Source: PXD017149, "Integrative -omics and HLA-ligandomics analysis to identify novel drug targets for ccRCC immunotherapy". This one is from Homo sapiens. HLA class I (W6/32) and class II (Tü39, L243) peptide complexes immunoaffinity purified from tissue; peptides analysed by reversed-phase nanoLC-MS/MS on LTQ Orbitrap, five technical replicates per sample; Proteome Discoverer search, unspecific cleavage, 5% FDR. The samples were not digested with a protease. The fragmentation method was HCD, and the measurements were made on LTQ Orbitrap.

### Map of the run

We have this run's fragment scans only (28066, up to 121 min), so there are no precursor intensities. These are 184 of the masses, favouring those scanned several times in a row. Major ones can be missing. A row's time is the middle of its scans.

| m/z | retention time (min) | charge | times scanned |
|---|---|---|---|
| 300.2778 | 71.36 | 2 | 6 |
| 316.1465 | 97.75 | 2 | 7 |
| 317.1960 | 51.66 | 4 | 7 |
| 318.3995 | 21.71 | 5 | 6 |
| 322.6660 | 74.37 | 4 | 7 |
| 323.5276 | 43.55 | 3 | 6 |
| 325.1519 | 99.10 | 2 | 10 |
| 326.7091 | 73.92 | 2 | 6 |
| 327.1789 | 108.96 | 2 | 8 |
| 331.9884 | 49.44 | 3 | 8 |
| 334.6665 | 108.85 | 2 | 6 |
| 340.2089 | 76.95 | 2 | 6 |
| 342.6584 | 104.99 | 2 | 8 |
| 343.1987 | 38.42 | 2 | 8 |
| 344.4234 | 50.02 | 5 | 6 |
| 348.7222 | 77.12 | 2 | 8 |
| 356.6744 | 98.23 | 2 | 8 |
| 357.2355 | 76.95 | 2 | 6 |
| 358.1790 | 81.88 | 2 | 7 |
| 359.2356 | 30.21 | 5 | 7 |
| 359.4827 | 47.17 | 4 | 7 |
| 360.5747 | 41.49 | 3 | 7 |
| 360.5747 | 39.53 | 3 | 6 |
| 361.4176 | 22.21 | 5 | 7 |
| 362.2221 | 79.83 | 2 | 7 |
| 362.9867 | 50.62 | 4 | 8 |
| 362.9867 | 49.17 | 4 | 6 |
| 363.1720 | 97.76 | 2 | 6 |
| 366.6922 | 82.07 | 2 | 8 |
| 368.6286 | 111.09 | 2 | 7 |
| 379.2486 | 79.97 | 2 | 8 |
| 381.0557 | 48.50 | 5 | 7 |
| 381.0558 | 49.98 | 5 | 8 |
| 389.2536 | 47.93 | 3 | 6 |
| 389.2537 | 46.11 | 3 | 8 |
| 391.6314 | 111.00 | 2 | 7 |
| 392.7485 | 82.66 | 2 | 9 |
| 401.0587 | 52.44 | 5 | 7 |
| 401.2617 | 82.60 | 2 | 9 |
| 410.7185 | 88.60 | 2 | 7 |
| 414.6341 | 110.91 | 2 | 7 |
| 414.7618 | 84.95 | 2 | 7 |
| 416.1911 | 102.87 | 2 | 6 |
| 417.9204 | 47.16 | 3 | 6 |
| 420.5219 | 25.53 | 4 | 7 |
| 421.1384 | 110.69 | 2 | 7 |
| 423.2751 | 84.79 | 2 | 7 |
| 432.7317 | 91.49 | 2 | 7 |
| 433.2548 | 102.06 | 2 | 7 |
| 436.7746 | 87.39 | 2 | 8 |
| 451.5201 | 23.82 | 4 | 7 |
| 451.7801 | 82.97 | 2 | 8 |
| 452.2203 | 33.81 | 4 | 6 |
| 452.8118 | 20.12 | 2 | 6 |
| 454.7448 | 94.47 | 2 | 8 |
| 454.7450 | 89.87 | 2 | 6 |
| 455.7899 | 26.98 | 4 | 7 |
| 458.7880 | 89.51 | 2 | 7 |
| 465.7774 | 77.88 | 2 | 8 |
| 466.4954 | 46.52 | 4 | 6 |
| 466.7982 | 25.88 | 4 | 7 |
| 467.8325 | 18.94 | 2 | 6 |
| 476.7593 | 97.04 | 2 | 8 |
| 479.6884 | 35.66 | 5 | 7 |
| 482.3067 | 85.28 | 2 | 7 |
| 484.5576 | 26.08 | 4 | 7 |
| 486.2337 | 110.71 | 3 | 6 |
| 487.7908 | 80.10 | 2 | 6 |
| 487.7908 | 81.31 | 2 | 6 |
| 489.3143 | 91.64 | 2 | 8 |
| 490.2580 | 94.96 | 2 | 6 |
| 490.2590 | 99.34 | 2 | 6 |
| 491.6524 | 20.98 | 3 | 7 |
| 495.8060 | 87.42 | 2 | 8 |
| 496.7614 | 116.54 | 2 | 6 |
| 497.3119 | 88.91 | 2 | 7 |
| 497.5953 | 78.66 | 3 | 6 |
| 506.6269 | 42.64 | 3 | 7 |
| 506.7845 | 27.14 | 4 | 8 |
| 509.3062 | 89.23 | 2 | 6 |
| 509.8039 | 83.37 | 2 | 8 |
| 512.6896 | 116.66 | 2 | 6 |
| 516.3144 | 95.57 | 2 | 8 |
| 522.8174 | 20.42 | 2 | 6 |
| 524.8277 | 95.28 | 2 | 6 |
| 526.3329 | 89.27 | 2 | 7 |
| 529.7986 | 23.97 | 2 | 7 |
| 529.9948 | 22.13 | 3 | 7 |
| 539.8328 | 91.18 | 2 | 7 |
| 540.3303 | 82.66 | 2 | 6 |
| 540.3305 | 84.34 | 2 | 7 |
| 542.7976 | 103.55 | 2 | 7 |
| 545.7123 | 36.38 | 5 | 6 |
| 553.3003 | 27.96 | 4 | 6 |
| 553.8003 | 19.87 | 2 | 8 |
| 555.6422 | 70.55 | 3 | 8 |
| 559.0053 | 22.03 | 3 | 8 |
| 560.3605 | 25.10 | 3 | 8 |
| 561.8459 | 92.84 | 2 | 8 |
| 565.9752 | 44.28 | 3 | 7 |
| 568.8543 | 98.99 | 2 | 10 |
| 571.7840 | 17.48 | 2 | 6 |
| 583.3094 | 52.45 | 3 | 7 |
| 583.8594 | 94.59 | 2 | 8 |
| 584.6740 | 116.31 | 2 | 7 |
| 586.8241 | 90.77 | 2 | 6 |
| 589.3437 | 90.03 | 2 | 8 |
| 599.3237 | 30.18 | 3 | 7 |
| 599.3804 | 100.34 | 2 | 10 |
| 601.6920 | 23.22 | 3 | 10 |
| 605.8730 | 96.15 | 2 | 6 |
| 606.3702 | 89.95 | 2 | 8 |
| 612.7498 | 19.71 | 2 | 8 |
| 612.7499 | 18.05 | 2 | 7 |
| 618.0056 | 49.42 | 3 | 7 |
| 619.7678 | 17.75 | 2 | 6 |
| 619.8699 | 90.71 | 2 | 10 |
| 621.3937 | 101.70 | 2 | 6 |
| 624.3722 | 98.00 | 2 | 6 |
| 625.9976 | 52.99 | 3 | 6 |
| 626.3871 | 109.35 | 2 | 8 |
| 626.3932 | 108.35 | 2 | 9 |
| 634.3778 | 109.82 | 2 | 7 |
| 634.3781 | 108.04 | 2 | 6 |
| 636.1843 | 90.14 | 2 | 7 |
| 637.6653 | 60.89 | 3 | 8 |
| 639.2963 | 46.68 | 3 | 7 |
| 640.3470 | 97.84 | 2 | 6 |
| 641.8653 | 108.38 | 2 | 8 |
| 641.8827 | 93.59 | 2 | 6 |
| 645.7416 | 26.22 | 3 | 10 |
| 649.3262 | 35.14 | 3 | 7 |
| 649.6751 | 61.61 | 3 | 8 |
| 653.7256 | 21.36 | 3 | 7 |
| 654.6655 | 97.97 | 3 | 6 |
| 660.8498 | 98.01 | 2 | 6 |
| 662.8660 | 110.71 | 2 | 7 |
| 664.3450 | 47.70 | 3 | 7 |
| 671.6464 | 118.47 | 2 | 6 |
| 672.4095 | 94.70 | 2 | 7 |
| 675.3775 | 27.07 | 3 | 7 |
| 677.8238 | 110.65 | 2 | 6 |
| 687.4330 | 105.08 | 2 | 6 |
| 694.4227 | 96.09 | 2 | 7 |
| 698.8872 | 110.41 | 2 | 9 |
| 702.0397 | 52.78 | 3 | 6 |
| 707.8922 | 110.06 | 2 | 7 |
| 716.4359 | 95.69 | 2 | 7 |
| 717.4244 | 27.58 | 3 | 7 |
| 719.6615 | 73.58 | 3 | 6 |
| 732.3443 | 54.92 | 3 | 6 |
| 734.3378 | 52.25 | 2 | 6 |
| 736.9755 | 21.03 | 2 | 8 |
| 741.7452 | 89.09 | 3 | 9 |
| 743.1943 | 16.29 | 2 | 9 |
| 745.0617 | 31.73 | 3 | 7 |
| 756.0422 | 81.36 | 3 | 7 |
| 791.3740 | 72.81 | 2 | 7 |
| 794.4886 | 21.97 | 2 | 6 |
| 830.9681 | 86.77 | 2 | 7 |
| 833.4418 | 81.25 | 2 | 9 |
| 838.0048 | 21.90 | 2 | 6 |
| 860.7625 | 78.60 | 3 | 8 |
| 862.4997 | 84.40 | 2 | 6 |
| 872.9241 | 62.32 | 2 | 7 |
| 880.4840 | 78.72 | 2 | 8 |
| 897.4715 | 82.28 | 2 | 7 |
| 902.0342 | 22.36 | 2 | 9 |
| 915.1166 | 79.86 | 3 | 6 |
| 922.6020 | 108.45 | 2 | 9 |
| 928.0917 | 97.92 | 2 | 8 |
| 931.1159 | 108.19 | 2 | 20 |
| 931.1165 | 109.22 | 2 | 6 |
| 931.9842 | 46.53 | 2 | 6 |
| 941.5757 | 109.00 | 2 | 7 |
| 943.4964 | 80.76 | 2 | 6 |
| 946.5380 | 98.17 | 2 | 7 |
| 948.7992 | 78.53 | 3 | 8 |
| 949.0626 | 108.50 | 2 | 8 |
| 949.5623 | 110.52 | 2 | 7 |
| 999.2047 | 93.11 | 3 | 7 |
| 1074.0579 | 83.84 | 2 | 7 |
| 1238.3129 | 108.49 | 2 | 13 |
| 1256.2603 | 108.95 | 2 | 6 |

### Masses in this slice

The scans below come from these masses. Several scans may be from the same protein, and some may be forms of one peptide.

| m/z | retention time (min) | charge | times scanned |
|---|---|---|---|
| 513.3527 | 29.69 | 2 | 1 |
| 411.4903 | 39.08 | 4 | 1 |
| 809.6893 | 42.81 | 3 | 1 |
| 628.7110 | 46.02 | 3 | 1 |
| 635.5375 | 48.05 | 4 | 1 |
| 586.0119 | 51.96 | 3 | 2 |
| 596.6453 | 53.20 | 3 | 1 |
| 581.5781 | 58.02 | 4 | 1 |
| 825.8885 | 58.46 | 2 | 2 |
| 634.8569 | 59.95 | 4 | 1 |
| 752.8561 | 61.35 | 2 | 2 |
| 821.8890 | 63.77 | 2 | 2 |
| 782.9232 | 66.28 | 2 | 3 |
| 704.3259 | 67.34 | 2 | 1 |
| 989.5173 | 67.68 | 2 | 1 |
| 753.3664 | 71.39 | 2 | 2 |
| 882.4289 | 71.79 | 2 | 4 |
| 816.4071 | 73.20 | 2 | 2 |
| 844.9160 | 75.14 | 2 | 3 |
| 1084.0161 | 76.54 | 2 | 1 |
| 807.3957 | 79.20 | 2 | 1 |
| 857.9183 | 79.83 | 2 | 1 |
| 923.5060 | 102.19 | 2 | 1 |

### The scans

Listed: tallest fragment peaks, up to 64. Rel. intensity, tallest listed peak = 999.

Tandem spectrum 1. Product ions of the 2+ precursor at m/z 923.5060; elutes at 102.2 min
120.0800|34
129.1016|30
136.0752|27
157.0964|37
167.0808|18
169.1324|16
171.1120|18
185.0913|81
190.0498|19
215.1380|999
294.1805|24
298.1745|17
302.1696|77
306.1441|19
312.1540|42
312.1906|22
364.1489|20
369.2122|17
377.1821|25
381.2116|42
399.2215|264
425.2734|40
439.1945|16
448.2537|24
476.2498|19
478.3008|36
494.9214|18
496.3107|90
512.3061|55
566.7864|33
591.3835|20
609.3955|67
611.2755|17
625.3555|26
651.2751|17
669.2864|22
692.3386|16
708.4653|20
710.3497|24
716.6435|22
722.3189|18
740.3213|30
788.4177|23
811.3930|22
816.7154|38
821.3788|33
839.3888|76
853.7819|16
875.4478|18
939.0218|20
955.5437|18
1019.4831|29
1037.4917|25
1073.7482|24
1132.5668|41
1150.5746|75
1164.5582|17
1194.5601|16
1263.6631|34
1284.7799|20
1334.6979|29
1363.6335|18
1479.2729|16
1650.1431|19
Peak annotations: 215.1380 is y2 +PV | 302.1696 is y3 +S | 399.2215 is y4 +P | 512.3061 is y5 +L | 171.1120 is b2 +VA | 476.2498 is b5 +TGF | 710.3497 is b7 +YA | 839.3888 is b8 +E | 1037.4917 is b10 +PT | 1150.5746 is b11 +L | 1263.6631 is b12 +L | 1334.6979 is b13 +A | 381.2116 is y4-H2O | 692.3386 is b7-H2O | 821.3788 is b8-H2O | 1019.4831 is b10-H2O | 1132.5668 is b11-H2O | 448.2537 is a5 | 811.3930 is a8 | 157.0964 is PS-CO internal | 167.0808 is PS-H2O internal | 185.0913 is PS internal | 294.1805 is PTL-H2O internal | 298.1745 is LPS internal | 306.1441 is TGF internal | 312.1906 is PTL internal | 364.1489 is YAE internal | 369.2122 is ALPS internal | 377.1821 is ATGF internal | 425.2734 is PTLL internal | 439.1945 is GFYA internal | 496.3107 is PTLLA internal | 609.3955 is PTLLAL internal | 120.0800 is imm. F | 136.0752 is imm. Y
Candidate sequences: {"VATGFYAEPTLLALPSPV": 0.99}
Source protein: Leukocyte immunoglobulin-like receptor subfamily B member 5 (LILRB5, O75023)

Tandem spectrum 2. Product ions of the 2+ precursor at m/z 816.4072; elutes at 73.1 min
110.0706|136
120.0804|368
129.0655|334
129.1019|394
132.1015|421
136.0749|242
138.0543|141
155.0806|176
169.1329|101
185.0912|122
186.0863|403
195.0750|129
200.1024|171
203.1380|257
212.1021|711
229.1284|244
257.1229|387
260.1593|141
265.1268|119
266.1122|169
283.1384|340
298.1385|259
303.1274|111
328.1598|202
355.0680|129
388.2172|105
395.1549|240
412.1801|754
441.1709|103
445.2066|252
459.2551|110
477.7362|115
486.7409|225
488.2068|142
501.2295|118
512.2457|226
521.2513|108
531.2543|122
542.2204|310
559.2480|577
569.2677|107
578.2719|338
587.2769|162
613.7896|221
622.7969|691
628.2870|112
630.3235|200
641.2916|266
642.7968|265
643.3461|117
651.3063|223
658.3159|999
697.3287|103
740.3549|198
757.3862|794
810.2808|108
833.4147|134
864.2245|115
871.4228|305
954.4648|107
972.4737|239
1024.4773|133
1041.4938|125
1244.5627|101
Peak annotations: 132.1015 is y1 +L | 203.1380 is y2 +A | 260.1593 is y3 +G | 388.2172 is y5 +GA | 459.2551 is y6 +A | 212.1021 is b2 +NP | 283.1384 is b3 +A | 412.1801 is b4 +E | 559.2480 is b5 +F | 658.3159 is b6 +V | 757.3862 is b7 +V | 871.4228 is b8 +N | 972.4737 is b9 +T | 195.0750 is b2-NH3 | 265.1268 is b3-H2O | 266.1122 is b3-NH3 | 395.1549 is b4-NH3 | 542.2204 is b5-NH3 | 641.2916 is b6-NH3 | 740.3549 is b7-NH3 | 954.4648 is b9-H2O | 1041.4938 is b10-H2O | 531.2543 is a5 | 630.3235 is a6 | 129.0655 is AG internal | 186.0863 is NA internal | 200.1024 is AGA internal | 257.1229 is AGAG internal | 298.1385 is PAE internal | 303.1274 is NTS internal | 445.2066 is PAEF internal | 643.3461 is PAEFVV internal | 120.0804 is imm. F
Candidate sequences: {"NPAEFVVNTSNAGAGAL": 0.99}
Source protein: Filamin-A (FLNA, P21333)

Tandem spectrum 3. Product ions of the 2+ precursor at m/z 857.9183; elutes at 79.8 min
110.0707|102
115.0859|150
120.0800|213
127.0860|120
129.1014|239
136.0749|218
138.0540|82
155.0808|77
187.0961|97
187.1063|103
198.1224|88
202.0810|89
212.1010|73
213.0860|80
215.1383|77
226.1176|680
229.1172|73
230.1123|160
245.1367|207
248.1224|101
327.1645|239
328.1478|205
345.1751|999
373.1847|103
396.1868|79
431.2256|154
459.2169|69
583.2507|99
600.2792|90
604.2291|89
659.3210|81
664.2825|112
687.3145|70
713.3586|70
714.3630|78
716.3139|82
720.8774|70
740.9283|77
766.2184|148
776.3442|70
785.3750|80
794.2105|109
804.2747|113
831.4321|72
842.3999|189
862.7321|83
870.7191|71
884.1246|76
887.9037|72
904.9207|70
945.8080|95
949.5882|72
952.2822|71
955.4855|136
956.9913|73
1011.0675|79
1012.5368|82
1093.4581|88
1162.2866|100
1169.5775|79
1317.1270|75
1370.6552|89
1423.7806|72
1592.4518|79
Peak annotations: 248.1224 is y2 +QT | 345.1751 is y3 +P | 459.2169 is y4 +N | 155.0808 is b2 +GP | 600.2792 is b6 | 713.3586 is b7 +L | 842.3999 is b8 +E | 955.4855 is b9 +I | 1169.5775 is b11 +DV | 1370.6552 is b13 +SN | 230.1123 is y2-H2O | 327.1645 is y3-H2O | 328.1478 is y3-NH3 | 583.2507 is b6-NH3 | 127.0860 is a2 | 396.1868 is PPSN internal | 120.0800 is imm. F
Candidate sequences: {"GPPSNFLEIDVSNPQT": 0.99}
Source protein: Sorting nexin-3 (SNX3, O60493)

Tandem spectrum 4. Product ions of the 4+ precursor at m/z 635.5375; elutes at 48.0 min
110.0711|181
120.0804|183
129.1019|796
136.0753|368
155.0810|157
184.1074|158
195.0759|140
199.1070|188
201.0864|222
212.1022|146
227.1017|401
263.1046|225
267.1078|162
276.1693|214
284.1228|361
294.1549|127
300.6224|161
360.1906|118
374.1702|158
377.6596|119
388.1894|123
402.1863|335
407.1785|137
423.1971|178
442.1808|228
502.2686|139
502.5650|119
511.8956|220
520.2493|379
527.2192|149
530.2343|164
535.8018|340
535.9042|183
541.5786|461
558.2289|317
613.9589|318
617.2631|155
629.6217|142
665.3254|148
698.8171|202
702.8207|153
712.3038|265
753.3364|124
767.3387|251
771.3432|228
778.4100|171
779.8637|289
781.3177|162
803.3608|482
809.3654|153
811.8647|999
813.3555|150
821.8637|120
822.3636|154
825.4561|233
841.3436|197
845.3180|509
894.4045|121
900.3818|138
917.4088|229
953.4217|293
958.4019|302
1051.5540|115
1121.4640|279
Peak annotations: 527.2192 is y5 | 845.3180 is y8 +GNM[+15.9949] | 958.4019 is y9 +I | 1121.4640 is y10 +Y | 698.8171 is y12(2+) +FK | 811.8647 is y14(2+) +PE | 541.5786 is y14(3+) | 953.4217 is y17(2+) +PGE | 212.1022 is b2 +NP | 917.4088 is b9 | 201.0864 is y2-H2O | 781.3177 is y8-CH4SO | 894.4045 is y9-CH4SO | 779.8637 is y14-CH4SO(2+) | 195.0759 is b2-NH3 | 617.2631 is b6-NH3 | 771.3432 is b8-NH3 | 900.3818 is b9-NH3 | 184.1074 is a2 | 284.1228 is EPG internal | 294.1549 is GVH internal | 374.1702 is PEF internal | 423.1971 is GVHE internal | 520.2493 is PGVHE internal | 665.3254 is PEFKY internal | 778.4100 is PEFKYI internal | 110.0711 is imm. H | 120.0804 is imm. F | 136.0753 is imm. Y
Candidate sequences: {"NPGVHEPGEPEFKYIGNM[+15.9949]HGNEA": 0.90}
Source protein: Carboxypeptidase E (CPE, P16870)

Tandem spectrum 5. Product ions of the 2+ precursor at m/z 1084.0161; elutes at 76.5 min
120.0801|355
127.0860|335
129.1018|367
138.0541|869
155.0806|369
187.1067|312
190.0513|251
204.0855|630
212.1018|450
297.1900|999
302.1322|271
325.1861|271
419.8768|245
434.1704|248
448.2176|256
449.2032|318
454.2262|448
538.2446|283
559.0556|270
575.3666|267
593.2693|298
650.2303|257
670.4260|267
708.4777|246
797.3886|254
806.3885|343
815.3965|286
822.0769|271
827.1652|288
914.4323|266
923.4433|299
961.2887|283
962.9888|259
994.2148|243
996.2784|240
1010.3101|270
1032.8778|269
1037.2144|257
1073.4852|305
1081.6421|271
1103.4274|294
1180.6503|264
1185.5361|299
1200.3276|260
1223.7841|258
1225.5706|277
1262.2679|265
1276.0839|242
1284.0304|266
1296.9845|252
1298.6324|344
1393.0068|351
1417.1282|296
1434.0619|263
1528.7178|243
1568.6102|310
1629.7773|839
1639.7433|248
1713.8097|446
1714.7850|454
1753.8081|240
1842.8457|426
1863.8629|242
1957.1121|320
Peak annotations: 538.2446 is y5 | 1225.5706 is y11 | 1528.7178 is y14 +GVF | 1713.8097 is y16 +GQ | 1842.8457 is y17 +E | 155.0806 is b2 +GP | 212.1018 is b3 +G | 325.1861 is b4 +I | 454.2262 is b5 +E | 1298.6324 is b13 | 1629.7773 is b16 +TTE | 815.3965 is b16(2+) | 1863.8629 is b18 +FS | 1639.7433 is y15-NH3 | 806.3885 is b16-H2O(2+) | 923.4433 is b18-H2O(2+) | 127.0860 is a2 | 297.1900 is a4 | 302.1322 is EAT internal | 449.2032 is FSVD internal | 120.0801 is imm. F
Candidate sequences: {"GPGIEGQGVFREATTEFSVDA": 0.90}
Source protein: Filamin-A (FLNA, P21333)

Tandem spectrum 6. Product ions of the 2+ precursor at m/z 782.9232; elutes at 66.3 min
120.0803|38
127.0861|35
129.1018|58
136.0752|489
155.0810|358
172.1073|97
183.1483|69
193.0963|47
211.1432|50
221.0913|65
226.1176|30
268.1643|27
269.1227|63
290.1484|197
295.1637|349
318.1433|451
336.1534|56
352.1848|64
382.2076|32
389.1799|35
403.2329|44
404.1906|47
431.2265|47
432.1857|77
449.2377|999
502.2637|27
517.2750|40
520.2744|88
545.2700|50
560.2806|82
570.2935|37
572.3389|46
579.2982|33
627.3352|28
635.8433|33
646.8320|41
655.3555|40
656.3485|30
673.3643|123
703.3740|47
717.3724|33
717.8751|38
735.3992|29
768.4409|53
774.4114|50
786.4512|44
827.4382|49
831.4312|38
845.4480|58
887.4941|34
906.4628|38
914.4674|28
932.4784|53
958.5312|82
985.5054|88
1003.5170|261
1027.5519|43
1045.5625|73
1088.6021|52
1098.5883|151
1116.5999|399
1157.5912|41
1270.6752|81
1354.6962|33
Peak annotations: 295.1637 is y2 +YL | 352.1848 is y3 +G | 449.2377 is y4 +P | 520.2744 is y5 +A | 1354.6962 is y13 | 211.1432 is b2 +IP | 268.1643 is b3 +G | 382.2076 is b4 +N | 545.2700 is b5 +Y | 673.3643 is b6 +K | 786.4512 is b7 +L | 887.4941 is b8 +T | 958.5312 is b9 +A | 1045.5625 is b10 +S | 1116.5999 is b11 +A | 1270.6752 is b13 +PG | 635.8433 is b13(2+) | 717.3724 is b14(2+) +Y | 431.2265 is y4-H2O | 655.3555 is b6-H2O | 768.4409 is b7-H2O | 1027.5519 is b10-H2O | 1098.5883 is b11-H2O | 183.1483 is a2 | 517.2750 is a5 | 1088.6021 is a11 | 774.4114 is precursor-NH3(2+) | 127.0861 is PG-CO internal | 155.0810 is PG internal | 193.0963 is GY-CO internal | 221.0913 is GY internal | 226.1176 is APG internal | 269.1227 is PGN internal | 318.1433 is PGY internal | 389.1799 is APGY internal | 432.1857 is PGNY internal | 560.2806 is PGNYK internal | 136.0752 is imm. Y | 717.8751 is b14(2+) M+1
Candidate sequences: {"IPGNYKLTASAPGYL": 0.99}
Source protein: Carboxypeptidase E (CPE, P16870)

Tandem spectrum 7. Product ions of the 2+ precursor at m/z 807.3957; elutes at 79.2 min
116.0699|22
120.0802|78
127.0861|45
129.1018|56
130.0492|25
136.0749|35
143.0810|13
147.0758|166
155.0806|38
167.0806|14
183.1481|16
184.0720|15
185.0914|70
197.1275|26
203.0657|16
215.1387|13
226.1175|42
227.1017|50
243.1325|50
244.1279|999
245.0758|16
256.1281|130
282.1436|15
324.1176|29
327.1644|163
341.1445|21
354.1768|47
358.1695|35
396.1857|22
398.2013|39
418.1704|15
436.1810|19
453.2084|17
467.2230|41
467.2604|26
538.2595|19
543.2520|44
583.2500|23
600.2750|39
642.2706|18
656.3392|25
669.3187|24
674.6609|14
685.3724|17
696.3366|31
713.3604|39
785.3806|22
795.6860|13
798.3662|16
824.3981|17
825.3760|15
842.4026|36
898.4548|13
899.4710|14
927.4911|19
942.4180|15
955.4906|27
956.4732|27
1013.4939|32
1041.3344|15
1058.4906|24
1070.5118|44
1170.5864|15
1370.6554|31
Compared with scan 3, this peptide measures about 101.05 Da lighter. Recurring here: scan 3's b2, b6, b7, b8, b9 and b13. Shifted by that mass: that scan's y2 to 147.0758 (y1 here), y3 to 244.1279 (y2 here), y4 to 358.1695 (y3 here).
Peak annotations: 147.0758 is y1 +Q | 244.1279 is y2 +P | 358.1695 is y3 +N | 155.0806 is b2 +GP | 453.2084 is b5 +PSN | 600.2750 is b6 +F | 713.3604 is b7 +L | 842.4026 is b8 +E | 955.4906 is b9 +I | 1070.5118 is b10 +D | 1370.6554 is b13 +VSN | 130.0492 is y1-NH3 | 226.1175 is y2-H2O | 227.1017 is y2-NH3 | 341.1445 is y3-NH3 | 642.2706 is y6-NH3 | 436.1810 is b5-NH3 | 583.2500 is b6-NH3 | 696.3366 is b7-NH3 | 824.3981 is b8-H2O | 825.3760 is b8-NH3 | 127.0861 is a2 | 927.4911 is a9 | 167.0806 is PS-H2O internal | 185.0914 is PS internal | 215.1387 is LE-CO internal | 243.1325 is LE internal | 282.1436 is PPS internal | 396.1857 is PPSN internal | 398.2013 is VSNP internal | 543.2520 is PPSNF internal | 656.3392 is PPSNFL internal | 120.0802 is imm. F
Candidate sequences: {"GPPSNFLEIDVSNPQ": 0.99}
Source protein: Sorting nexin-3 (SNX3, O60493)

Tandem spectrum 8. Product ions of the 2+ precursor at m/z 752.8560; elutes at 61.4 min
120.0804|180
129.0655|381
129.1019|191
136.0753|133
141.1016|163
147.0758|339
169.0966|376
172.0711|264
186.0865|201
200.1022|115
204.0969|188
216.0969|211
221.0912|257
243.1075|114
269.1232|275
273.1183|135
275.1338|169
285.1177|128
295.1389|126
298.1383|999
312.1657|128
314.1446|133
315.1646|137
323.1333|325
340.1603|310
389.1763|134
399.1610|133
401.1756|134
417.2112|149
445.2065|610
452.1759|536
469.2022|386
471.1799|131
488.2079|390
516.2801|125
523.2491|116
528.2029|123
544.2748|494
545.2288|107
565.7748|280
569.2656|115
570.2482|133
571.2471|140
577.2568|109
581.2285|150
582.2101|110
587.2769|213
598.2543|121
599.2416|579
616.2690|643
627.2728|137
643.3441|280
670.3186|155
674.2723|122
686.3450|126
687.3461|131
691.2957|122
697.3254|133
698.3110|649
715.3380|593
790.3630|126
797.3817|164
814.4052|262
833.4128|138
Peak annotations: 147.0758 is y2 +AG | 204.0969 is y3 +G | 275.1338 is y4 +A | 389.1763 is y5 +N | 577.2568 is y7 +TS | 691.2957 is y8 +N | 790.3630 is y9 +V | 172.0711 is b2 +GN | 269.1232 is b3 +P | 340.1603 is b4 +A | 469.2022 is b5 +E | 616.2690 is b6 +F | 715.3380 is b7 +V | 814.4052 is b8 +V | 129.0655 is y2-H2O | 186.0865 is y3-H2O | 674.2723 is y8-NH3 | 323.1333 is b4-NH3 | 452.1759 is b5-NH3 | 598.2543 is b6-H2O | 599.2416 is b6-NH3 | 697.3254 is b7-H2O | 698.3110 is b7-NH3 | 797.3817 is b8-NH3 | 312.1657 is a4 | 687.3461 is a7 | 141.1016 is PA-CO internal | 169.0966 is PA internal | 200.1022 is AGA internal | 216.0969 is NT internal | 243.1075 is NAG internal | 273.1183 is SNA internal | 298.1383 is PAE internal | 314.1446 is NAGA internal | 315.1646 is VNT internal | 445.2065 is PAEF internal | 544.2748 is PAEFV internal | 643.3441 is PAEFVV internal | 120.0804 is imm. F
Candidate sequences: {"GNPAEFVVNTSNAGAG": 0.99}
Source protein: Filamin-A (FLNA, P21333)

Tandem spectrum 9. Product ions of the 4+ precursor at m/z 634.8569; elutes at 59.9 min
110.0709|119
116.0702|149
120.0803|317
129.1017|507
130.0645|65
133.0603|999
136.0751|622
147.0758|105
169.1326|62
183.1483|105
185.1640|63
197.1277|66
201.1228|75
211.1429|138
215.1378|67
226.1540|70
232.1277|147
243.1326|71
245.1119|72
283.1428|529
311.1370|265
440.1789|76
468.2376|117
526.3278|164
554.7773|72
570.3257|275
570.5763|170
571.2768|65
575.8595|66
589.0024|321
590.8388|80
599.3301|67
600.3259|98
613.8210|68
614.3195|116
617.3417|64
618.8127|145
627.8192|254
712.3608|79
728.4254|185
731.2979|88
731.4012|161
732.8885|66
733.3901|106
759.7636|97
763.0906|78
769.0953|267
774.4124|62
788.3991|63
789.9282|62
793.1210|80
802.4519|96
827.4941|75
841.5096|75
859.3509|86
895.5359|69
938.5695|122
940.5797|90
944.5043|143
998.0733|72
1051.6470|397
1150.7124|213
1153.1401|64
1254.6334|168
Peak annotations: 133.0603 is y1 +N | 232.1277 is y2 +V | 311.1370 is b2 +YF | 440.1789 is b3 +E | 1254.6334 is b10 | 627.8192 is b10(2+) | 732.8885 is b12(2+) +PL | 731.4012 is b19(3+) | 1153.1401 is b20(2+) +L | 769.0953 is b20(3+) | 618.8127 is b10-H2O(2+) | 283.1428 is a2 | 183.1483 is PL-CO internal | 197.1277 is LT-H2O internal | 211.1429 is PL internal | 215.1378 is LT internal | 243.1326 is EL internal | 120.0803 is imm. F | 136.0751 is imm. Y | 733.3901 is b12(2+) M+1
Candidate sequences: {"YFEKSKEQLTPLIKKAGTELVN": 0.90}
Source protein: Apolipoprotein A-II (APOA2, P02652)

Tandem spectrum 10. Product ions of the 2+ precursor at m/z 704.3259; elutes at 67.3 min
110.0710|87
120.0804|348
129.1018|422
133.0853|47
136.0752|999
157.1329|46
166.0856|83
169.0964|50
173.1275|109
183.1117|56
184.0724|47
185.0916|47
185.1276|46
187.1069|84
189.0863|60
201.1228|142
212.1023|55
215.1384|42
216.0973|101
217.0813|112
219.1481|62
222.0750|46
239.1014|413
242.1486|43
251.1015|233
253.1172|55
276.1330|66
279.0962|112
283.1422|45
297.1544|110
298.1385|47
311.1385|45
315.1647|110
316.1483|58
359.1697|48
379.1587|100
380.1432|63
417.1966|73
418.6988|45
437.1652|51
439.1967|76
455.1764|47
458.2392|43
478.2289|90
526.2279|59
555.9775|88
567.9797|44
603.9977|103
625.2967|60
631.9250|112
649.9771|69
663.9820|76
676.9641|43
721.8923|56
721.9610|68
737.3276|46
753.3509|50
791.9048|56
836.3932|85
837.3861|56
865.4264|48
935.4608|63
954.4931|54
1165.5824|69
Peak annotations: 239.1014 is y2 +YG | 455.1764 is y4 +TD | 187.1069 is b2 +VS | 315.1647 is b3 +Q | 478.2289 is b4 +Y | 625.2967 is b5 +F | 753.3509 is b6 +Q | 437.1652 is y4-H2O | 169.0964 is b2-H2O | 297.1544 is b3-H2O | 298.1385 is b3-NH3 | 836.3932 is b7-H2O | 837.3861 is b7-NH3 | 935.4608 is b8-H2O | 173.1275 is TV-CO internal | 183.1117 is TV-H2O internal | 189.0863 is TD-CO internal | 201.1228 is TV internal | 216.0973 is SQ internal | 217.0813 is TD internal | 251.1015 is DY-CO internal | 276.1330 is FQ internal | 279.0962 is DY internal | 283.1422 is YF-CO internal | 311.1385 is YF internal | 316.1483 is VTD internal | 379.1587 is SQY internal | 380.1432 is TDY internal | 417.1966 is TVTD internal | 439.1967 is QYF internal | 526.2279 is SQYF internal | 120.0804 is imm. F | 136.0752 is imm. Y
Candidate sequences: {"VSQYFQTVTDYG": 0.99}
Source protein: Apolipoprotein A-II (APOA2, P02652)

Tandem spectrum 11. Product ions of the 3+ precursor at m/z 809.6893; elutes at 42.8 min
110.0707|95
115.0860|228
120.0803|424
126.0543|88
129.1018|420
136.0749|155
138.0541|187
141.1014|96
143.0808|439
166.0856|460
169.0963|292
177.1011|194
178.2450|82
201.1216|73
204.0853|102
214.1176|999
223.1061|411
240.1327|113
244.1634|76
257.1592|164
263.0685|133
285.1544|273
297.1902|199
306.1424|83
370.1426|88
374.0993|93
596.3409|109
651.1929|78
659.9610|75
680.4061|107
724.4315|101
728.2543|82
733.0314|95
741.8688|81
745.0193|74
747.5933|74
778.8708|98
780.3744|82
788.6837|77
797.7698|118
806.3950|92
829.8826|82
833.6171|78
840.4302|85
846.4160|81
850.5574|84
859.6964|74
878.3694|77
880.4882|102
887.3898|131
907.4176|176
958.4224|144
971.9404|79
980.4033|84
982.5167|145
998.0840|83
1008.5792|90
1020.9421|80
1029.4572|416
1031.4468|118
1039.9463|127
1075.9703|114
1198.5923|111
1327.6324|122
Peak annotations: 166.0856 is y1 +F | 223.1061 is y2 +G | 370.1426 is y3 +M[+15.9949] | 143.0808 is b2 +AA | 214.1176 is b3 +A | 285.1544 is b4 +A | 680.4061 is b8 | 880.4882 is b10 +EA | 1008.5792 is b11 +K | 741.8688 is b15(2+) | 806.3950 is b16(2+) +E | 907.4176 is b18(2+) +SD | 971.9404 is b19(2+) +E | 1029.4572 is b20(2+) +D | 306.1424 is y3-CH4SO | 1020.9421 is b20-NH3(2+) | 115.0860 is a2 | 257.1592 is a4 | 141.1014 is AP-CO internal | 169.0963 is AP internal | 240.1327 is AAP internal | 263.0685 is DM[+15.9949] internal | 297.1902 is PAK internal | 596.3409 is PAKVEA internal | 120.0803 is imm. F
Candidate sequences: {"AAAAPAKVEAKEESEESDEDM[+15.9949]GF": 0.99}
Source protein: Large ribosomal subunit protein uL10 (RPLP0, P05388) (or a close relative)

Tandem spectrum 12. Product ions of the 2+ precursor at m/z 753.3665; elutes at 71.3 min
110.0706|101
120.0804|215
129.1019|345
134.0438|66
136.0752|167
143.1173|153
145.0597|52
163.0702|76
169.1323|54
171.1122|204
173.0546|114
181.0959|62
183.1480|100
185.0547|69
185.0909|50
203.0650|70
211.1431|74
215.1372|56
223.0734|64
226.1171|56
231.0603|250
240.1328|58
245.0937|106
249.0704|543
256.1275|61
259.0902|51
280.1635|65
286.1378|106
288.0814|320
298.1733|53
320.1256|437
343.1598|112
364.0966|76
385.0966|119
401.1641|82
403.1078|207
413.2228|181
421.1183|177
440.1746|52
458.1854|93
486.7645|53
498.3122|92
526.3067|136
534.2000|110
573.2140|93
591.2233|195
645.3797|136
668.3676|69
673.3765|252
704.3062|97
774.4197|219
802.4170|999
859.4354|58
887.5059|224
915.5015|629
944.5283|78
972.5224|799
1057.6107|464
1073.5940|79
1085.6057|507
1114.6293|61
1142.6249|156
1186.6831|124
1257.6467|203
Peak annotations: 134.0438 is y1 +D | 249.0704 is y2 +D | 364.0966 is y3 +D | 421.1183 is y4 +G | 534.2000 is y5 +L | 591.2233 is y6 +G | 704.3062 is y7 +L | 413.2228 is b4 | 526.3067 is b5 +I | 673.3765 is b6 +F | 802.4170 is b7 +E | 915.5015 is b8 +L | 972.5224 is b9 +G | 486.7645 is b9(2+) | 1085.6057 is b10 +L | 1142.6249 is b11 +G | 1257.6467 is b12 +D | 231.0603 is y2-H2O | 403.1078 is y4-H2O | 573.2140 is y6-H2O | 498.3122 is a5 | 645.3797 is a6 | 774.4197 is a7 | 887.5059 is a8 | 944.5283 is a9 | 1057.6107 is a10 | 1114.6293 is a11 | 143.1173 is LG-CO internal | 145.0597 is GD-CO internal | 171.1122 is LG internal | 173.0546 is GD internal | 286.1378 is LGD internal | 288.0814 is GDD internal | 343.1598 is GLGD internal | 401.1641 is LGDD internal | 120.0804 is imm. F
Candidate sequences: {"GAQRIFELGLGDDD": 0.99}
Source protein: NADPH--cytochrome P450 reductase (POR, P16435)

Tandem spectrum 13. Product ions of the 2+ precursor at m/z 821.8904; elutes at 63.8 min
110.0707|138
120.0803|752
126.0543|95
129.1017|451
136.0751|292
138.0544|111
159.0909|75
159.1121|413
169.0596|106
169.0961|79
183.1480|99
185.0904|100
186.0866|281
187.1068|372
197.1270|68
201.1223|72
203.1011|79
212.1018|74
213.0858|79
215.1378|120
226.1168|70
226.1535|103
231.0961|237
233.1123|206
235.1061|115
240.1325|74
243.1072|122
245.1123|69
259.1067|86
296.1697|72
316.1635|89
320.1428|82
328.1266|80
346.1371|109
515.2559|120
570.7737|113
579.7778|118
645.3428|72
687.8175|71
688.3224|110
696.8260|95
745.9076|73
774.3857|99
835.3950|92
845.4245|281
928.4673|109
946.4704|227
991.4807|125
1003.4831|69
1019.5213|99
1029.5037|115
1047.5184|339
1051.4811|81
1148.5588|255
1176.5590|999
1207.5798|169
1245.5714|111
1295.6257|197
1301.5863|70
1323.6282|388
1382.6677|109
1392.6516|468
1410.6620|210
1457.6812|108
Peak annotations: 233.1123 is y2 +VD | 320.1428 is y3 +S | 1301.5863 is y11 | 1457.6812 is y13 +GV | 186.0866 is b2 +GQ | 243.1072 is b3 +G | 645.3428 is b6 +VFR | 774.3857 is b7 +E | 845.4245 is b8 +A | 946.4704 is b9 +T | 1047.5184 is b10 +T | 1176.5590 is b11 +E | 1323.6282 is b12 +F | 1410.6620 is b13 +S | 169.0596 is b2-NH3 | 928.4673 is b9-H2O | 1029.5037 is b10-H2O | 515.2559 is b10-H2O(2+) | 579.7778 is b11-H2O(2+) | 1392.6516 is b13-H2O | 696.8260 is b13-H2O(2+) | 1019.5213 is a10 | 1148.5588 is a11 | 1295.6257 is a12 | 1382.6677 is a13 | 159.1121 is SV-CO internal | 169.0961 is SV-H2O internal | 185.0904 is TT-H2O internal | 187.1068 is SV internal | 203.1011 is TT internal | 213.0858 is TE-H2O internal | 231.0961 is TE internal | 235.1061 is FS internal | 120.0803 is imm. F
Candidate sequences: {"GQGVFREATTEFSVD": 0.99}
Source protein: Filamin-A (FLNA, P21333)

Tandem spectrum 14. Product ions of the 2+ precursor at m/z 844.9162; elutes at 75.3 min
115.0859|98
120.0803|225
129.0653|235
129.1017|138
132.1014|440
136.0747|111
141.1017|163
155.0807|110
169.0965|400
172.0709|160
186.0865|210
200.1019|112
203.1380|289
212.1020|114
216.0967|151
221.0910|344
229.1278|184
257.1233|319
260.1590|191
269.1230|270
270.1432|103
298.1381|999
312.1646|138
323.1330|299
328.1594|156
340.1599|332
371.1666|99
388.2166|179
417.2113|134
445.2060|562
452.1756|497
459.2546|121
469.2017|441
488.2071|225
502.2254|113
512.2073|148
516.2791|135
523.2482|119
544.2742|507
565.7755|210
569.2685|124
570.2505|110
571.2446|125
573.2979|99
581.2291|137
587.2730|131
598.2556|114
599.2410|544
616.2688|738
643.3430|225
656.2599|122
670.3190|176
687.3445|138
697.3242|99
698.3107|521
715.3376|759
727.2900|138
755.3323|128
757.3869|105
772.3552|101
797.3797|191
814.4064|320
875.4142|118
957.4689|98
Against scan 2, the neutral mass is about 57.02 Da heavier. The peaks in common include that scan's y1, y2, y3, y5 and y6. Shifted by that mass: that scan's b2 to 269.1230 (b3 here), b3 to 340.1599 (b4 here), b4 to 469.2017 (b5 here), b5 to 616.2688 (b6 here), b6 to 715.3376 (b7 here).
Peak annotations: 132.1014 is y1 +L | 203.1380 is y2 +A | 260.1590 is y3 +G | 388.2166 is y5 +GA | 459.2546 is y6 +A | 573.2979 is y7 +N | 875.4142 is y10 +NTS | 172.0709 is b2 +GN | 269.1230 is b3 +P | 340.1599 is b4 +A | 469.2017 is b5 +E | 616.2688 is b6 +F | 715.3376 is b7 +V | 814.4064 is b8 +V | 323.1330 is b4-NH3 | 452.1756 is b5-NH3 | 598.2556 is b6-H2O | 599.2410 is b6-NH3 | 697.3242 is b7-H2O | 698.3107 is b7-NH3 | 797.3797 is b8-NH3 | 312.1646 is a4 | 687.3445 is a7 | 129.0653 is AG internal | 141.1017 is PA-CO internal | 169.0965 is PA internal | 186.0865 is NA internal | 200.1019 is AGA internal | 212.1020 is NP internal | 216.0967 is NT internal | 257.1233 is AGAG internal | 298.1381 is PAE internal | 445.2060 is PAEF internal | 544.2742 is PAEFV internal | 643.3430 is PAEFVV internal | 120.0803 is imm. F
Candidate sequences: {"GNPAEFVVNTSNAGAGAL": 0.99}
Source protein: Filamin-A (FLNA, P21333)

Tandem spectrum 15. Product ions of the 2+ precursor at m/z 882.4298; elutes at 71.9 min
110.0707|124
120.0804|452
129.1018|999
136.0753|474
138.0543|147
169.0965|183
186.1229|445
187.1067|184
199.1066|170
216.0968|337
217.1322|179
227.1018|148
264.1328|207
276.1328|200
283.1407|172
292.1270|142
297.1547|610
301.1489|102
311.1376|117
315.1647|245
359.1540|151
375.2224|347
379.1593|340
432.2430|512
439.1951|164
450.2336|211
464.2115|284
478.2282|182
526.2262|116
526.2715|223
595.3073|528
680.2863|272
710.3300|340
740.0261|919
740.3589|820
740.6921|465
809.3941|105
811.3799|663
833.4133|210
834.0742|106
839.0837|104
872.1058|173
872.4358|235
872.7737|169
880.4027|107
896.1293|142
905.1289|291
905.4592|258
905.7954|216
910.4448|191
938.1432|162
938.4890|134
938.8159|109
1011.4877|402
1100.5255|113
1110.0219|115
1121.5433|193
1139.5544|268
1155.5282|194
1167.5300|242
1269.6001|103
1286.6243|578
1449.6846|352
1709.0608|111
Compared with scan 10, the neutral mass is about 356.21 Da heavier. Shared peaks include that scan's b2, b3 and b4. Shifted by that mass: scan 10's y2 to 595.3073 (y5 here), y4 to 811.3799 (y7 here).
Peak annotations: 375.2224 is y3 +KDL | 432.2430 is y4 +G | 595.3073 is y5 +Y | 710.3300 is y6 +D | 811.3799 is y7 +T | 910.4448 is y8 +V | 1011.4877 is y9 +T | 1139.5544 is y10 +Q | 1286.6243 is y11 +F | 1449.6846 is y12 +Y | 187.1067 is b2 +VS | 315.1647 is b3 +Q | 478.2282 is b4 +Y | 1121.5433 is y10-H2O | 1269.6001 is y11-NH3 | 169.0965 is b2-H2O | 297.1547 is b3-H2O | 450.2336 is a4 | 301.1489 is GKD internal | 379.1593 is SQY internal | 439.1951 is QYF internal | 464.2115 is DYGK internal | 526.2262 is SQYF internal | 120.0804 is imm. F | 136.0753 is imm. Y
Candidate sequences: {"VSQYFQTVTDYGKDL": 0.99}
Source protein: Apolipoprotein A-II (APOA2, P02652)

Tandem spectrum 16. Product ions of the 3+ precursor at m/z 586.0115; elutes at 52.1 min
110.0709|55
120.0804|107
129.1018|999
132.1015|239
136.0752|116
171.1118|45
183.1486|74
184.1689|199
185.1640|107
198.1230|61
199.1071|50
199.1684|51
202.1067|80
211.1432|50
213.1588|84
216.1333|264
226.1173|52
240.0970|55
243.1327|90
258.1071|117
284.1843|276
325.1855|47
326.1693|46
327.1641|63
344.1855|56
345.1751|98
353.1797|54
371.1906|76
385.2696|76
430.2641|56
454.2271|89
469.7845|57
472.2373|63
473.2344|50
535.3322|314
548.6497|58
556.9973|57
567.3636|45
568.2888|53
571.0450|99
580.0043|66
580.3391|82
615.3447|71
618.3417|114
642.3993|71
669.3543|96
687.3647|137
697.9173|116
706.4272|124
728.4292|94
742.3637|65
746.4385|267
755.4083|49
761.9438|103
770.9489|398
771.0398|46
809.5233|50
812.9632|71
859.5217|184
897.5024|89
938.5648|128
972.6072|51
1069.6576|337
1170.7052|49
Peak annotations: 132.1015 is y1 +L | 618.3417 is y6 | 746.4385 is y7 +K | 859.5217 is y8 +I | 430.2641 is y8(2+) | 972.6072 is y9 +L | 1069.6576 is y10 +P | 535.3322 is y10(2+) | 1170.7052 is y11 +T | 642.3993 is y12(2+) +L | 706.4272 is y13(2+) +Q | 770.9489 is y14(2+) +E | 556.9973 is y15(3+) +K | 216.1333 is b2 +SK | 345.1751 is b3 +E | 473.2344 is b4 +Q | 687.3647 is b6 +LT | 344.1855 is b6(2+) | 897.5024 is b8 +PL | 697.9173 is b13(2+) | 812.9632 is b15(2+) +TE | 243.1327 is y2-H2O | 472.2373 is y5-H2O | 728.4292 is y7-H2O | 761.9438 is y14-H2O(2+) | 198.1230 is b2-H2O | 199.1071 is b2-NH3 | 327.1641 is b3-H2O | 669.3543 is b6-H2O | 580.0043 is precursor-H2O(3+) | 580.3391 is precursor-NH3(3+) | 183.1486 is PL-CO internal | 211.1432 is PL internal | 240.0970 is EQ-H2O internal | 258.1071 is EQ internal | 353.1797 is EQL-H2O internal | 371.1906 is EQL internal
Candidate sequences: {"SKEQLTPLIKKAGTEL": 0.99}
Source protein: Apolipoprotein A-II (APOA2, P02652)

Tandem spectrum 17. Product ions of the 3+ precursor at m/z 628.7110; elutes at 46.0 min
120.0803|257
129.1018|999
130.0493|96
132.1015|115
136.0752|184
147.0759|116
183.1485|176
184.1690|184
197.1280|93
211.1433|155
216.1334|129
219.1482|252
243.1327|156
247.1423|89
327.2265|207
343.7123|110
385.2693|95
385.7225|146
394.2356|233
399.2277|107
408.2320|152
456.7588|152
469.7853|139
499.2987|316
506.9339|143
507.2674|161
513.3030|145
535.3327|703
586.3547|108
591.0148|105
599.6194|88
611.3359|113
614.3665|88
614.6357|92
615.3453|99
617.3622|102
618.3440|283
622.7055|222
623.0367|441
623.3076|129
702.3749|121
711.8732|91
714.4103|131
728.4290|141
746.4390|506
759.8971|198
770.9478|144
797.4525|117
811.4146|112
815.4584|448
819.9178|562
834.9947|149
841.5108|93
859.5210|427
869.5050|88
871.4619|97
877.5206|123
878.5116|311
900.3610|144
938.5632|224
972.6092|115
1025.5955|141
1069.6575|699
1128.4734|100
Compared with scan 16, the neutral mass is about 128.10 Da heavier. Recurring here: scan 16's y1, y6, y7, y8, y9, y10, y10(2+) and y14(2+). Shifted by that mass, divided by the ion's charge: scan 16's b6 to 815.4584 (b7 here), b6(2+) to 408.2320 (b7(2+) here), b8 to 1025.5955 (b9 here).
Peak annotations: 132.1015 is y1 +L | 618.3440 is y6 | 746.4390 is y7 +K | 859.5210 is y8 +I | 972.6092 is y9 +L | 1069.6575 is y10 +P | 535.3327 is y10(2+) | 770.9478 is y14(2+) | 834.9947 is y15(2+) +K | 878.5116 is y16(2+) +S | 216.1334 is b2 +KS | 714.4103 is b6 | 815.4584 is b7 +T | 408.2320 is b7(2+) | 456.7588 is b8(2+) +P | 1025.5955 is b9 +L | 513.3030 is b9(2+) | 243.1327 is y2-H2O | 728.4290 is y7-H2O | 841.5108 is y8-H2O | 869.5050 is y16-H2O(2+) | 797.4525 is b7-H2O | 399.2277 is b7-H2O(2+) | 622.7055 is precursor-H2O(3+) | 623.0367 is precursor-NH3(3+) | 183.1485 is PL-CO internal | 211.1433 is PL internal
Candidate sequences: {"KSKEQLTPLIKKAGTEL": 0.99}
Source protein: Apolipoprotein A-II (APOA2, P02652)

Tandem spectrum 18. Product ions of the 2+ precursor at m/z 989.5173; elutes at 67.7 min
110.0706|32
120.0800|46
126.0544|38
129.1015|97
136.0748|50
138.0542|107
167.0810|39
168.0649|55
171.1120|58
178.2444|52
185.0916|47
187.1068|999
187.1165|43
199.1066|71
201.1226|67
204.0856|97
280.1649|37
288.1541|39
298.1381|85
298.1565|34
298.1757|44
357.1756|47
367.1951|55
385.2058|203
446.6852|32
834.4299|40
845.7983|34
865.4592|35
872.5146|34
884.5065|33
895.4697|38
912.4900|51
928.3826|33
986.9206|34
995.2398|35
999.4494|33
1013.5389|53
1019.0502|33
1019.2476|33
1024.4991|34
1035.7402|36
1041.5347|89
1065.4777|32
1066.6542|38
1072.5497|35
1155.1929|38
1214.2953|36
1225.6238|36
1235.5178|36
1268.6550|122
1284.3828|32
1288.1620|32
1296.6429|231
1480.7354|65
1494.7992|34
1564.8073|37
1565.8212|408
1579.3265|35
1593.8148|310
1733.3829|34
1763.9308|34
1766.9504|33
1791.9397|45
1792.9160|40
Peak annotations: 187.1068 is y2 +PA | 288.1541 is y3 +T | 385.2058 is y4 +P | 357.1756 is b3 +DLQ | 912.4900 is b8 | 1041.5347 is b9 +E | 1225.6238 is b11 +PS | 1296.6429 is b12 +A | 1480.7354 is b14 +PS | 1593.8148 is b15 +I | 1791.9397 is b17 +PT | 367.1951 is y4-H2O | 895.4697 is b8-NH3 | 1024.4991 is b9-NH3 | 201.1226 is a2 | 1013.5389 is a9 | 1268.6550 is a12 | 1565.8212 is a15 | 1763.9308 is a17 | 167.0810 is PS-H2O internal | 171.1120 is PT-CO internal | 185.0916 is PS internal | 199.1066 is PT internal | 280.1649 is PSI-H2O internal | 298.1757 is PSI internal
Candidate sequences: {"DLQQSIAREPSAPSIPTPA": 0.99}
Source protein: Programmed cell death 6-interacting protein (PDCD6IP, Q8WUM4)

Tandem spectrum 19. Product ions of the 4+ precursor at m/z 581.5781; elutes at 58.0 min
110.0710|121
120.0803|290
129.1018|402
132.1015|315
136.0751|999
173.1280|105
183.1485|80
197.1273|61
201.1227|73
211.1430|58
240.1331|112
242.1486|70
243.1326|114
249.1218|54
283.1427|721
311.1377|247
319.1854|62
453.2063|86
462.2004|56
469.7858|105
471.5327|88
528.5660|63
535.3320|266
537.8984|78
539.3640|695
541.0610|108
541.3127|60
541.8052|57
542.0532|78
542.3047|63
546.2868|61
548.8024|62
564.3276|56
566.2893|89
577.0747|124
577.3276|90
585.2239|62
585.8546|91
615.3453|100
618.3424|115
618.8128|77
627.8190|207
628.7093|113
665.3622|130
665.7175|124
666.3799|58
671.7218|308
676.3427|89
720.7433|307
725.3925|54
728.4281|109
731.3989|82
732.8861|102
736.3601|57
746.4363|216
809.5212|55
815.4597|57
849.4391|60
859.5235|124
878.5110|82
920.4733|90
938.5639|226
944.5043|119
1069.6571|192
Against scan 9, this peptide measures about 213.12 Da lighter. Shared peaks include that scan's b2, b10(2+), b12(2+) and b19(3+).
Peak annotations: 132.1015 is y1 +L | 618.3424 is y6 | 746.4363 is y7 +K | 859.5235 is y8 +I | 1069.6571 is y10 +PL | 535.3320 is y10(2+) | 585.8546 is y11(2+) +T | 878.5110 is y16(2+) | 628.7093 is y17(3+) +K | 671.7218 is y18(3+) +E | 720.7433 is y19(3+) +F | 311.1377 is b2 +YF | 627.8190 is b10(2+) | 676.3427 is b11(2+) +P | 732.8861 is b12(2+) +L | 731.3989 is b19(3+) | 243.1326 is y2-H2O | 728.4281 is y7-H2O | 618.8128 is b10-H2O(2+) | 283.1427 is a2 | 577.0747 is precursor-H2O(4+) | 183.1485 is PL-CO internal | 211.1430 is PL internal | 242.1486 is QL internal | 120.0803 is imm. F | 136.0751 is imm. Y | 577.3276 is precursor-H2O(4+) M+1
Candidate sequences: {"YFEKSKEQLTPLIKKAGTEL": 0.99}
Source protein: Apolipoprotein A-II (APOA2, P02652)

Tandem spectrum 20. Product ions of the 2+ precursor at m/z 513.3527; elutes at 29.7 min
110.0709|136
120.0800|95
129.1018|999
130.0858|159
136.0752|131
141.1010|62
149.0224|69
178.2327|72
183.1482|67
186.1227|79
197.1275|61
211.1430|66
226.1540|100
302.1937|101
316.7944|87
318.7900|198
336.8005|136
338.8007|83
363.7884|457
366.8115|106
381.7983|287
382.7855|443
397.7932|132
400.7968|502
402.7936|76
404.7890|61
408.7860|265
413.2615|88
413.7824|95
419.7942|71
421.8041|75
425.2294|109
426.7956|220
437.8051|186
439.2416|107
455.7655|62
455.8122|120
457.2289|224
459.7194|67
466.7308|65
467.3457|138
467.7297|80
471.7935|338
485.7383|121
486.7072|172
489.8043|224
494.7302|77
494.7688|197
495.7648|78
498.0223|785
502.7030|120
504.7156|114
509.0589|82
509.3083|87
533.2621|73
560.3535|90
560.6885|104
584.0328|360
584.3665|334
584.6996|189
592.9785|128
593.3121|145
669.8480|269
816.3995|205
Peak annotations: no assignments
Candidate sequences: none found

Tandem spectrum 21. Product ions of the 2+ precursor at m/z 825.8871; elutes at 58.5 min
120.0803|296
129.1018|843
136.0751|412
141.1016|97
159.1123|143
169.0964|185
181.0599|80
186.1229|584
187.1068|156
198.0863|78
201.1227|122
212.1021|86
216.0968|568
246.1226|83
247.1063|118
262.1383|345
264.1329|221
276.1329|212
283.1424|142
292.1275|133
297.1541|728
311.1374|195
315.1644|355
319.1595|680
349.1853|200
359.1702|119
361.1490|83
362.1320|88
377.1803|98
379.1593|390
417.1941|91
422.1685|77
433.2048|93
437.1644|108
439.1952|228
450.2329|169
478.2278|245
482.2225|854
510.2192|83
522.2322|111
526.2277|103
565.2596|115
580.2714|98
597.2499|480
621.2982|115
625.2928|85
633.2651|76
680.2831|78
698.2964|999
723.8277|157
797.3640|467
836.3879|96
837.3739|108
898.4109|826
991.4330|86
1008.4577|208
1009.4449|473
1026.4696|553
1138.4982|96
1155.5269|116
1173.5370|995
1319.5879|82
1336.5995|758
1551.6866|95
Relative to scan 15, this peptide measures about 113.09 Da lighter. Shared peaks include that scan's b2, b3 and b4. Shifted by that mass: that scan's y3 to 262.1383 (y2 here), y4 to 319.1595 (y3 here), y5 to 482.2225 (y4 here), y6 to 597.2499 (y5 here), y7 to 698.2964 (y6 here).
Peak annotations: 262.1383 is y2 +KD | 319.1595 is y3 +G | 482.2225 is y4 +Y | 597.2499 is y5 +D | 698.2964 is y6 +T | 797.3640 is y7 +V | 898.4109 is y8 +T | 1026.4696 is y9 +Q | 1173.5370 is y10 +F | 1336.5995 is y11 +Y | 1551.6866 is y13 +SQ | 187.1068 is b2 +VS | 315.1644 is b3 +Q | 478.2278 is b4 +Y | 625.2928 is b5 +F | 680.2831 is y6-H2O | 1008.4577 is y9-H2O | 1009.4449 is y9-NH3 | 1155.5269 is y10-H2O | 723.8277 is y12-H2O(2+) | 169.0964 is b2-H2O | 297.1541 is b3-H2O | 836.3879 is b7-H2O | 837.3739 is b7-NH3 | 159.1123 is a2 | 450.2329 is a4 | 186.1229 is GK internal | 198.0863 is SQ-H2O internal | 201.1227 is TV internal | 216.0968 is SQ internal | 264.1329 is QY-CO internal | 276.1329 is FQ internal | 283.1424 is YF-CO internal | 292.1275 is QY internal | 311.1374 is YF internal | 349.1853 is YGK internal | 359.1702 is FQT-H2O internal | 361.1490 is SQY-H2O internal | 377.1803 is FQT internal | 379.1593 is SQY internal | 417.1941 is TVTD internal | 437.1644 is TDYG internal | 439.1952 is QYF internal | 526.2277 is SQYF internal | 120.0803 is imm. F | 136.0751 is imm. Y
Candidate sequences: {"VSQYFQTVTDYGKD": 0.99}
Source protein: Apolipoprotein A-II (APOA2, P02652)

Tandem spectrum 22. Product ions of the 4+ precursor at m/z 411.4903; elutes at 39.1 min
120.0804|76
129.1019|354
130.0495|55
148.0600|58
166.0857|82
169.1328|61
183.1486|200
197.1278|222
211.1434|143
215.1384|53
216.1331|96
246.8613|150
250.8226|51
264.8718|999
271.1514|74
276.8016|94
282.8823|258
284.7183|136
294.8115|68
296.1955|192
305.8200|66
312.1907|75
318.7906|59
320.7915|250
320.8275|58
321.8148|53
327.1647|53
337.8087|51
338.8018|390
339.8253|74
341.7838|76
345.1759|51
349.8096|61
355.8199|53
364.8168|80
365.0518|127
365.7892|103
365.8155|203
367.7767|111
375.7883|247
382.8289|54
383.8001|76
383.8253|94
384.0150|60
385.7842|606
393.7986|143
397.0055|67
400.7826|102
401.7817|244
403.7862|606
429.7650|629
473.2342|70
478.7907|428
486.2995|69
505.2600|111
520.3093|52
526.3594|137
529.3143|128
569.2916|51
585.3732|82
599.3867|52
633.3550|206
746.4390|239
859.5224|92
Relative to scan 16, this peptide measures about 113.08 Da lighter. The peaks in common include scan 16's b2, b3 and b4. Shifted by that mass, divided by the ion's charge: scan 16's y6 to 505.2600 (y5 here), y7 to 633.3550 (y6 here), y8 to 746.4390 (y7 here), y9 to 859.5224 (y8 here), y10(2+) to 478.7907 (y9(2+) here).
Peak annotations: 148.0600 is y1 +E | 505.2600 is y5 | 633.3550 is y6 +K | 746.4390 is y7 +I | 859.5224 is y8 +L | 478.7907 is y9(2+) +P | 529.3143 is y10(2+) +T | 216.1331 is b2 +SK | 345.1759 is b3 +E | 473.2342 is b4 +Q | 130.0495 is y1-H2O | 520.3093 is y10-H2O(2+) | 327.1647 is b3-H2O | 569.2916 is b5-NH3
Candidate sequences: {"SKEQLTPLIKKAGTE": 0.99}
Source protein: Apolipoprotein A-II (APOA2, P02652)

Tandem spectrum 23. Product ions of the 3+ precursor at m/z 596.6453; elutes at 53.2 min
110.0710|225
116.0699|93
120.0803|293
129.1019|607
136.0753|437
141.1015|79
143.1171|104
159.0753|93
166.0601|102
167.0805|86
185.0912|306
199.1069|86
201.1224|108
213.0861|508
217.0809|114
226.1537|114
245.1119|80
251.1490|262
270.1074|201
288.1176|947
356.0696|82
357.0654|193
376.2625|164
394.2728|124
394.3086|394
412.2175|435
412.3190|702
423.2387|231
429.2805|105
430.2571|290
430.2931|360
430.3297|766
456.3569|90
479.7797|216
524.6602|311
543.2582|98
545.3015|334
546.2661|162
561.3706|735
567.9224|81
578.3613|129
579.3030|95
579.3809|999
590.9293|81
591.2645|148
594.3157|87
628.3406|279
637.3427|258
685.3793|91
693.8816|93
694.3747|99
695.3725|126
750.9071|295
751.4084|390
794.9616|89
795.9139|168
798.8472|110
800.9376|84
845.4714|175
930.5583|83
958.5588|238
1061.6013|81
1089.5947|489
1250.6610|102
Peak annotations: 288.1176 is y3 +PDG | 251.1490 is b2 +IH | 845.4714 is b7 | 423.2387 is b7(2+) | 958.5588 is b8 +I | 479.7797 is b8(2+) | 1089.5947 is b9 +M | 545.3015 is b9(2+) | 637.3427 is b11(2+) +PS | 693.8816 is b12(2+) +L | 750.9071 is b13(2+) +N | 270.1074 is y3-H2O | 628.3406 is b11-H2O(2+) | 930.5583 is a8 | 1061.6013 is a9 | 412.2175 is PSLN internal | 110.0710 is imm. H | 751.4084 is b13(2+) M+1
Candidate sequences: {"IHSTRIHIMPSLNPDG": 0.90}
Source protein: Carboxypeptidase E (CPE, P16870)

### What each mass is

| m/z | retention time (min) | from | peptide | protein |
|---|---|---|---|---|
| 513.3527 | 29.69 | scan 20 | unknown | - |
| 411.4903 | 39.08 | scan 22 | SKEQLTPLIKKAGTE | APOA2 |
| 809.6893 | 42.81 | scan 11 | AAAAPAKVEAKEESEESDEDM[+15.9949]GF | RPLP0 (or a close relative) |
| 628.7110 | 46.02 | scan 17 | KSKEQLTPLIKKAGTEL | APOA2 |
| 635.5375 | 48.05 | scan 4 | NPGVHEPGEPEFKYIGNM[+15.9949]HGNEA | CPE |
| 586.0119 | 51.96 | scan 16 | SKEQLTPLIKKAGTEL | APOA2 |
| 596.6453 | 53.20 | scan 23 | IHSTRIHIMPSLNPDG | CPE |
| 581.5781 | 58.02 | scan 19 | YFEKSKEQLTPLIKKAGTEL | APOA2 |
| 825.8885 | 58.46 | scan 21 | VSQYFQTVTDYGKD | APOA2 |
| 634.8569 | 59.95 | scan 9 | YFEKSKEQLTPLIKKAGTELVN | APOA2 |
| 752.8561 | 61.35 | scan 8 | GNPAEFVVNTSNAGAG | FLNA |
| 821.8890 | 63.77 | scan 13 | GQGVFREATTEFSVD | FLNA |
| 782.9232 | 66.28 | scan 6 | IPGNYKLTASAPGYL | CPE |
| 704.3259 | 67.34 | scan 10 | VSQYFQTVTDYG | APOA2 |
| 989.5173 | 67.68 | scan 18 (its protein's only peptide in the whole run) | DLQQSIAREPSAPSIPTPA | PDCD6IP (rests on one peptide) |
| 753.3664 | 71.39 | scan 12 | GAQRIFELGLGDDD | POR |
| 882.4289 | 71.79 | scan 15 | VSQYFQTVTDYGKDL | APOA2 |
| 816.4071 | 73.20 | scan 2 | NPAEFVVNTSNAGAGAL | FLNA |
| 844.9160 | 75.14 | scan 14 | GNPAEFVVNTSNAGAGAL | FLNA |
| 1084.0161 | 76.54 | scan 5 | GPGIEGQGVFREATTEFSVDA | FLNA |
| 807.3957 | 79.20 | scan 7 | GPPSNFLEIDVSNPQ | SNX3 |
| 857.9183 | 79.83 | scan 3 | GPPSNFLEIDVSNPQT | SNX3 |
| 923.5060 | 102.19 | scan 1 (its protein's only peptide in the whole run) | VATGFYAEPTLLALPSPV | LILRB5 (rests on one peptide) |

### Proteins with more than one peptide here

- Scans 2, 5, 8, 13 and 14: 5 peptides of Filamin-A (FLNA, P21333). These scans cover residues 1262-1282 and 2445-2462 of its 2647 residues.
- Scans 3 and 7: 2 peptides of Sorting nexin-3 (SNX3, O60493). These scans cover residues 23-38 of its 162 residues.
- Scans 4, 6 and 23: 3 peptides of Carboxypeptidase E (CPE, P16870). These scans cover residues 96-118, 146-161 and 415-429 of its 476 residues.
- Scans 9, 10, 15, 16, 17, 19, 21 and 22: 8 peptides of Apolipoprotein A-II (APOA2, P02652). These scans cover residues 34-48 and 64-85 of its 100 residues.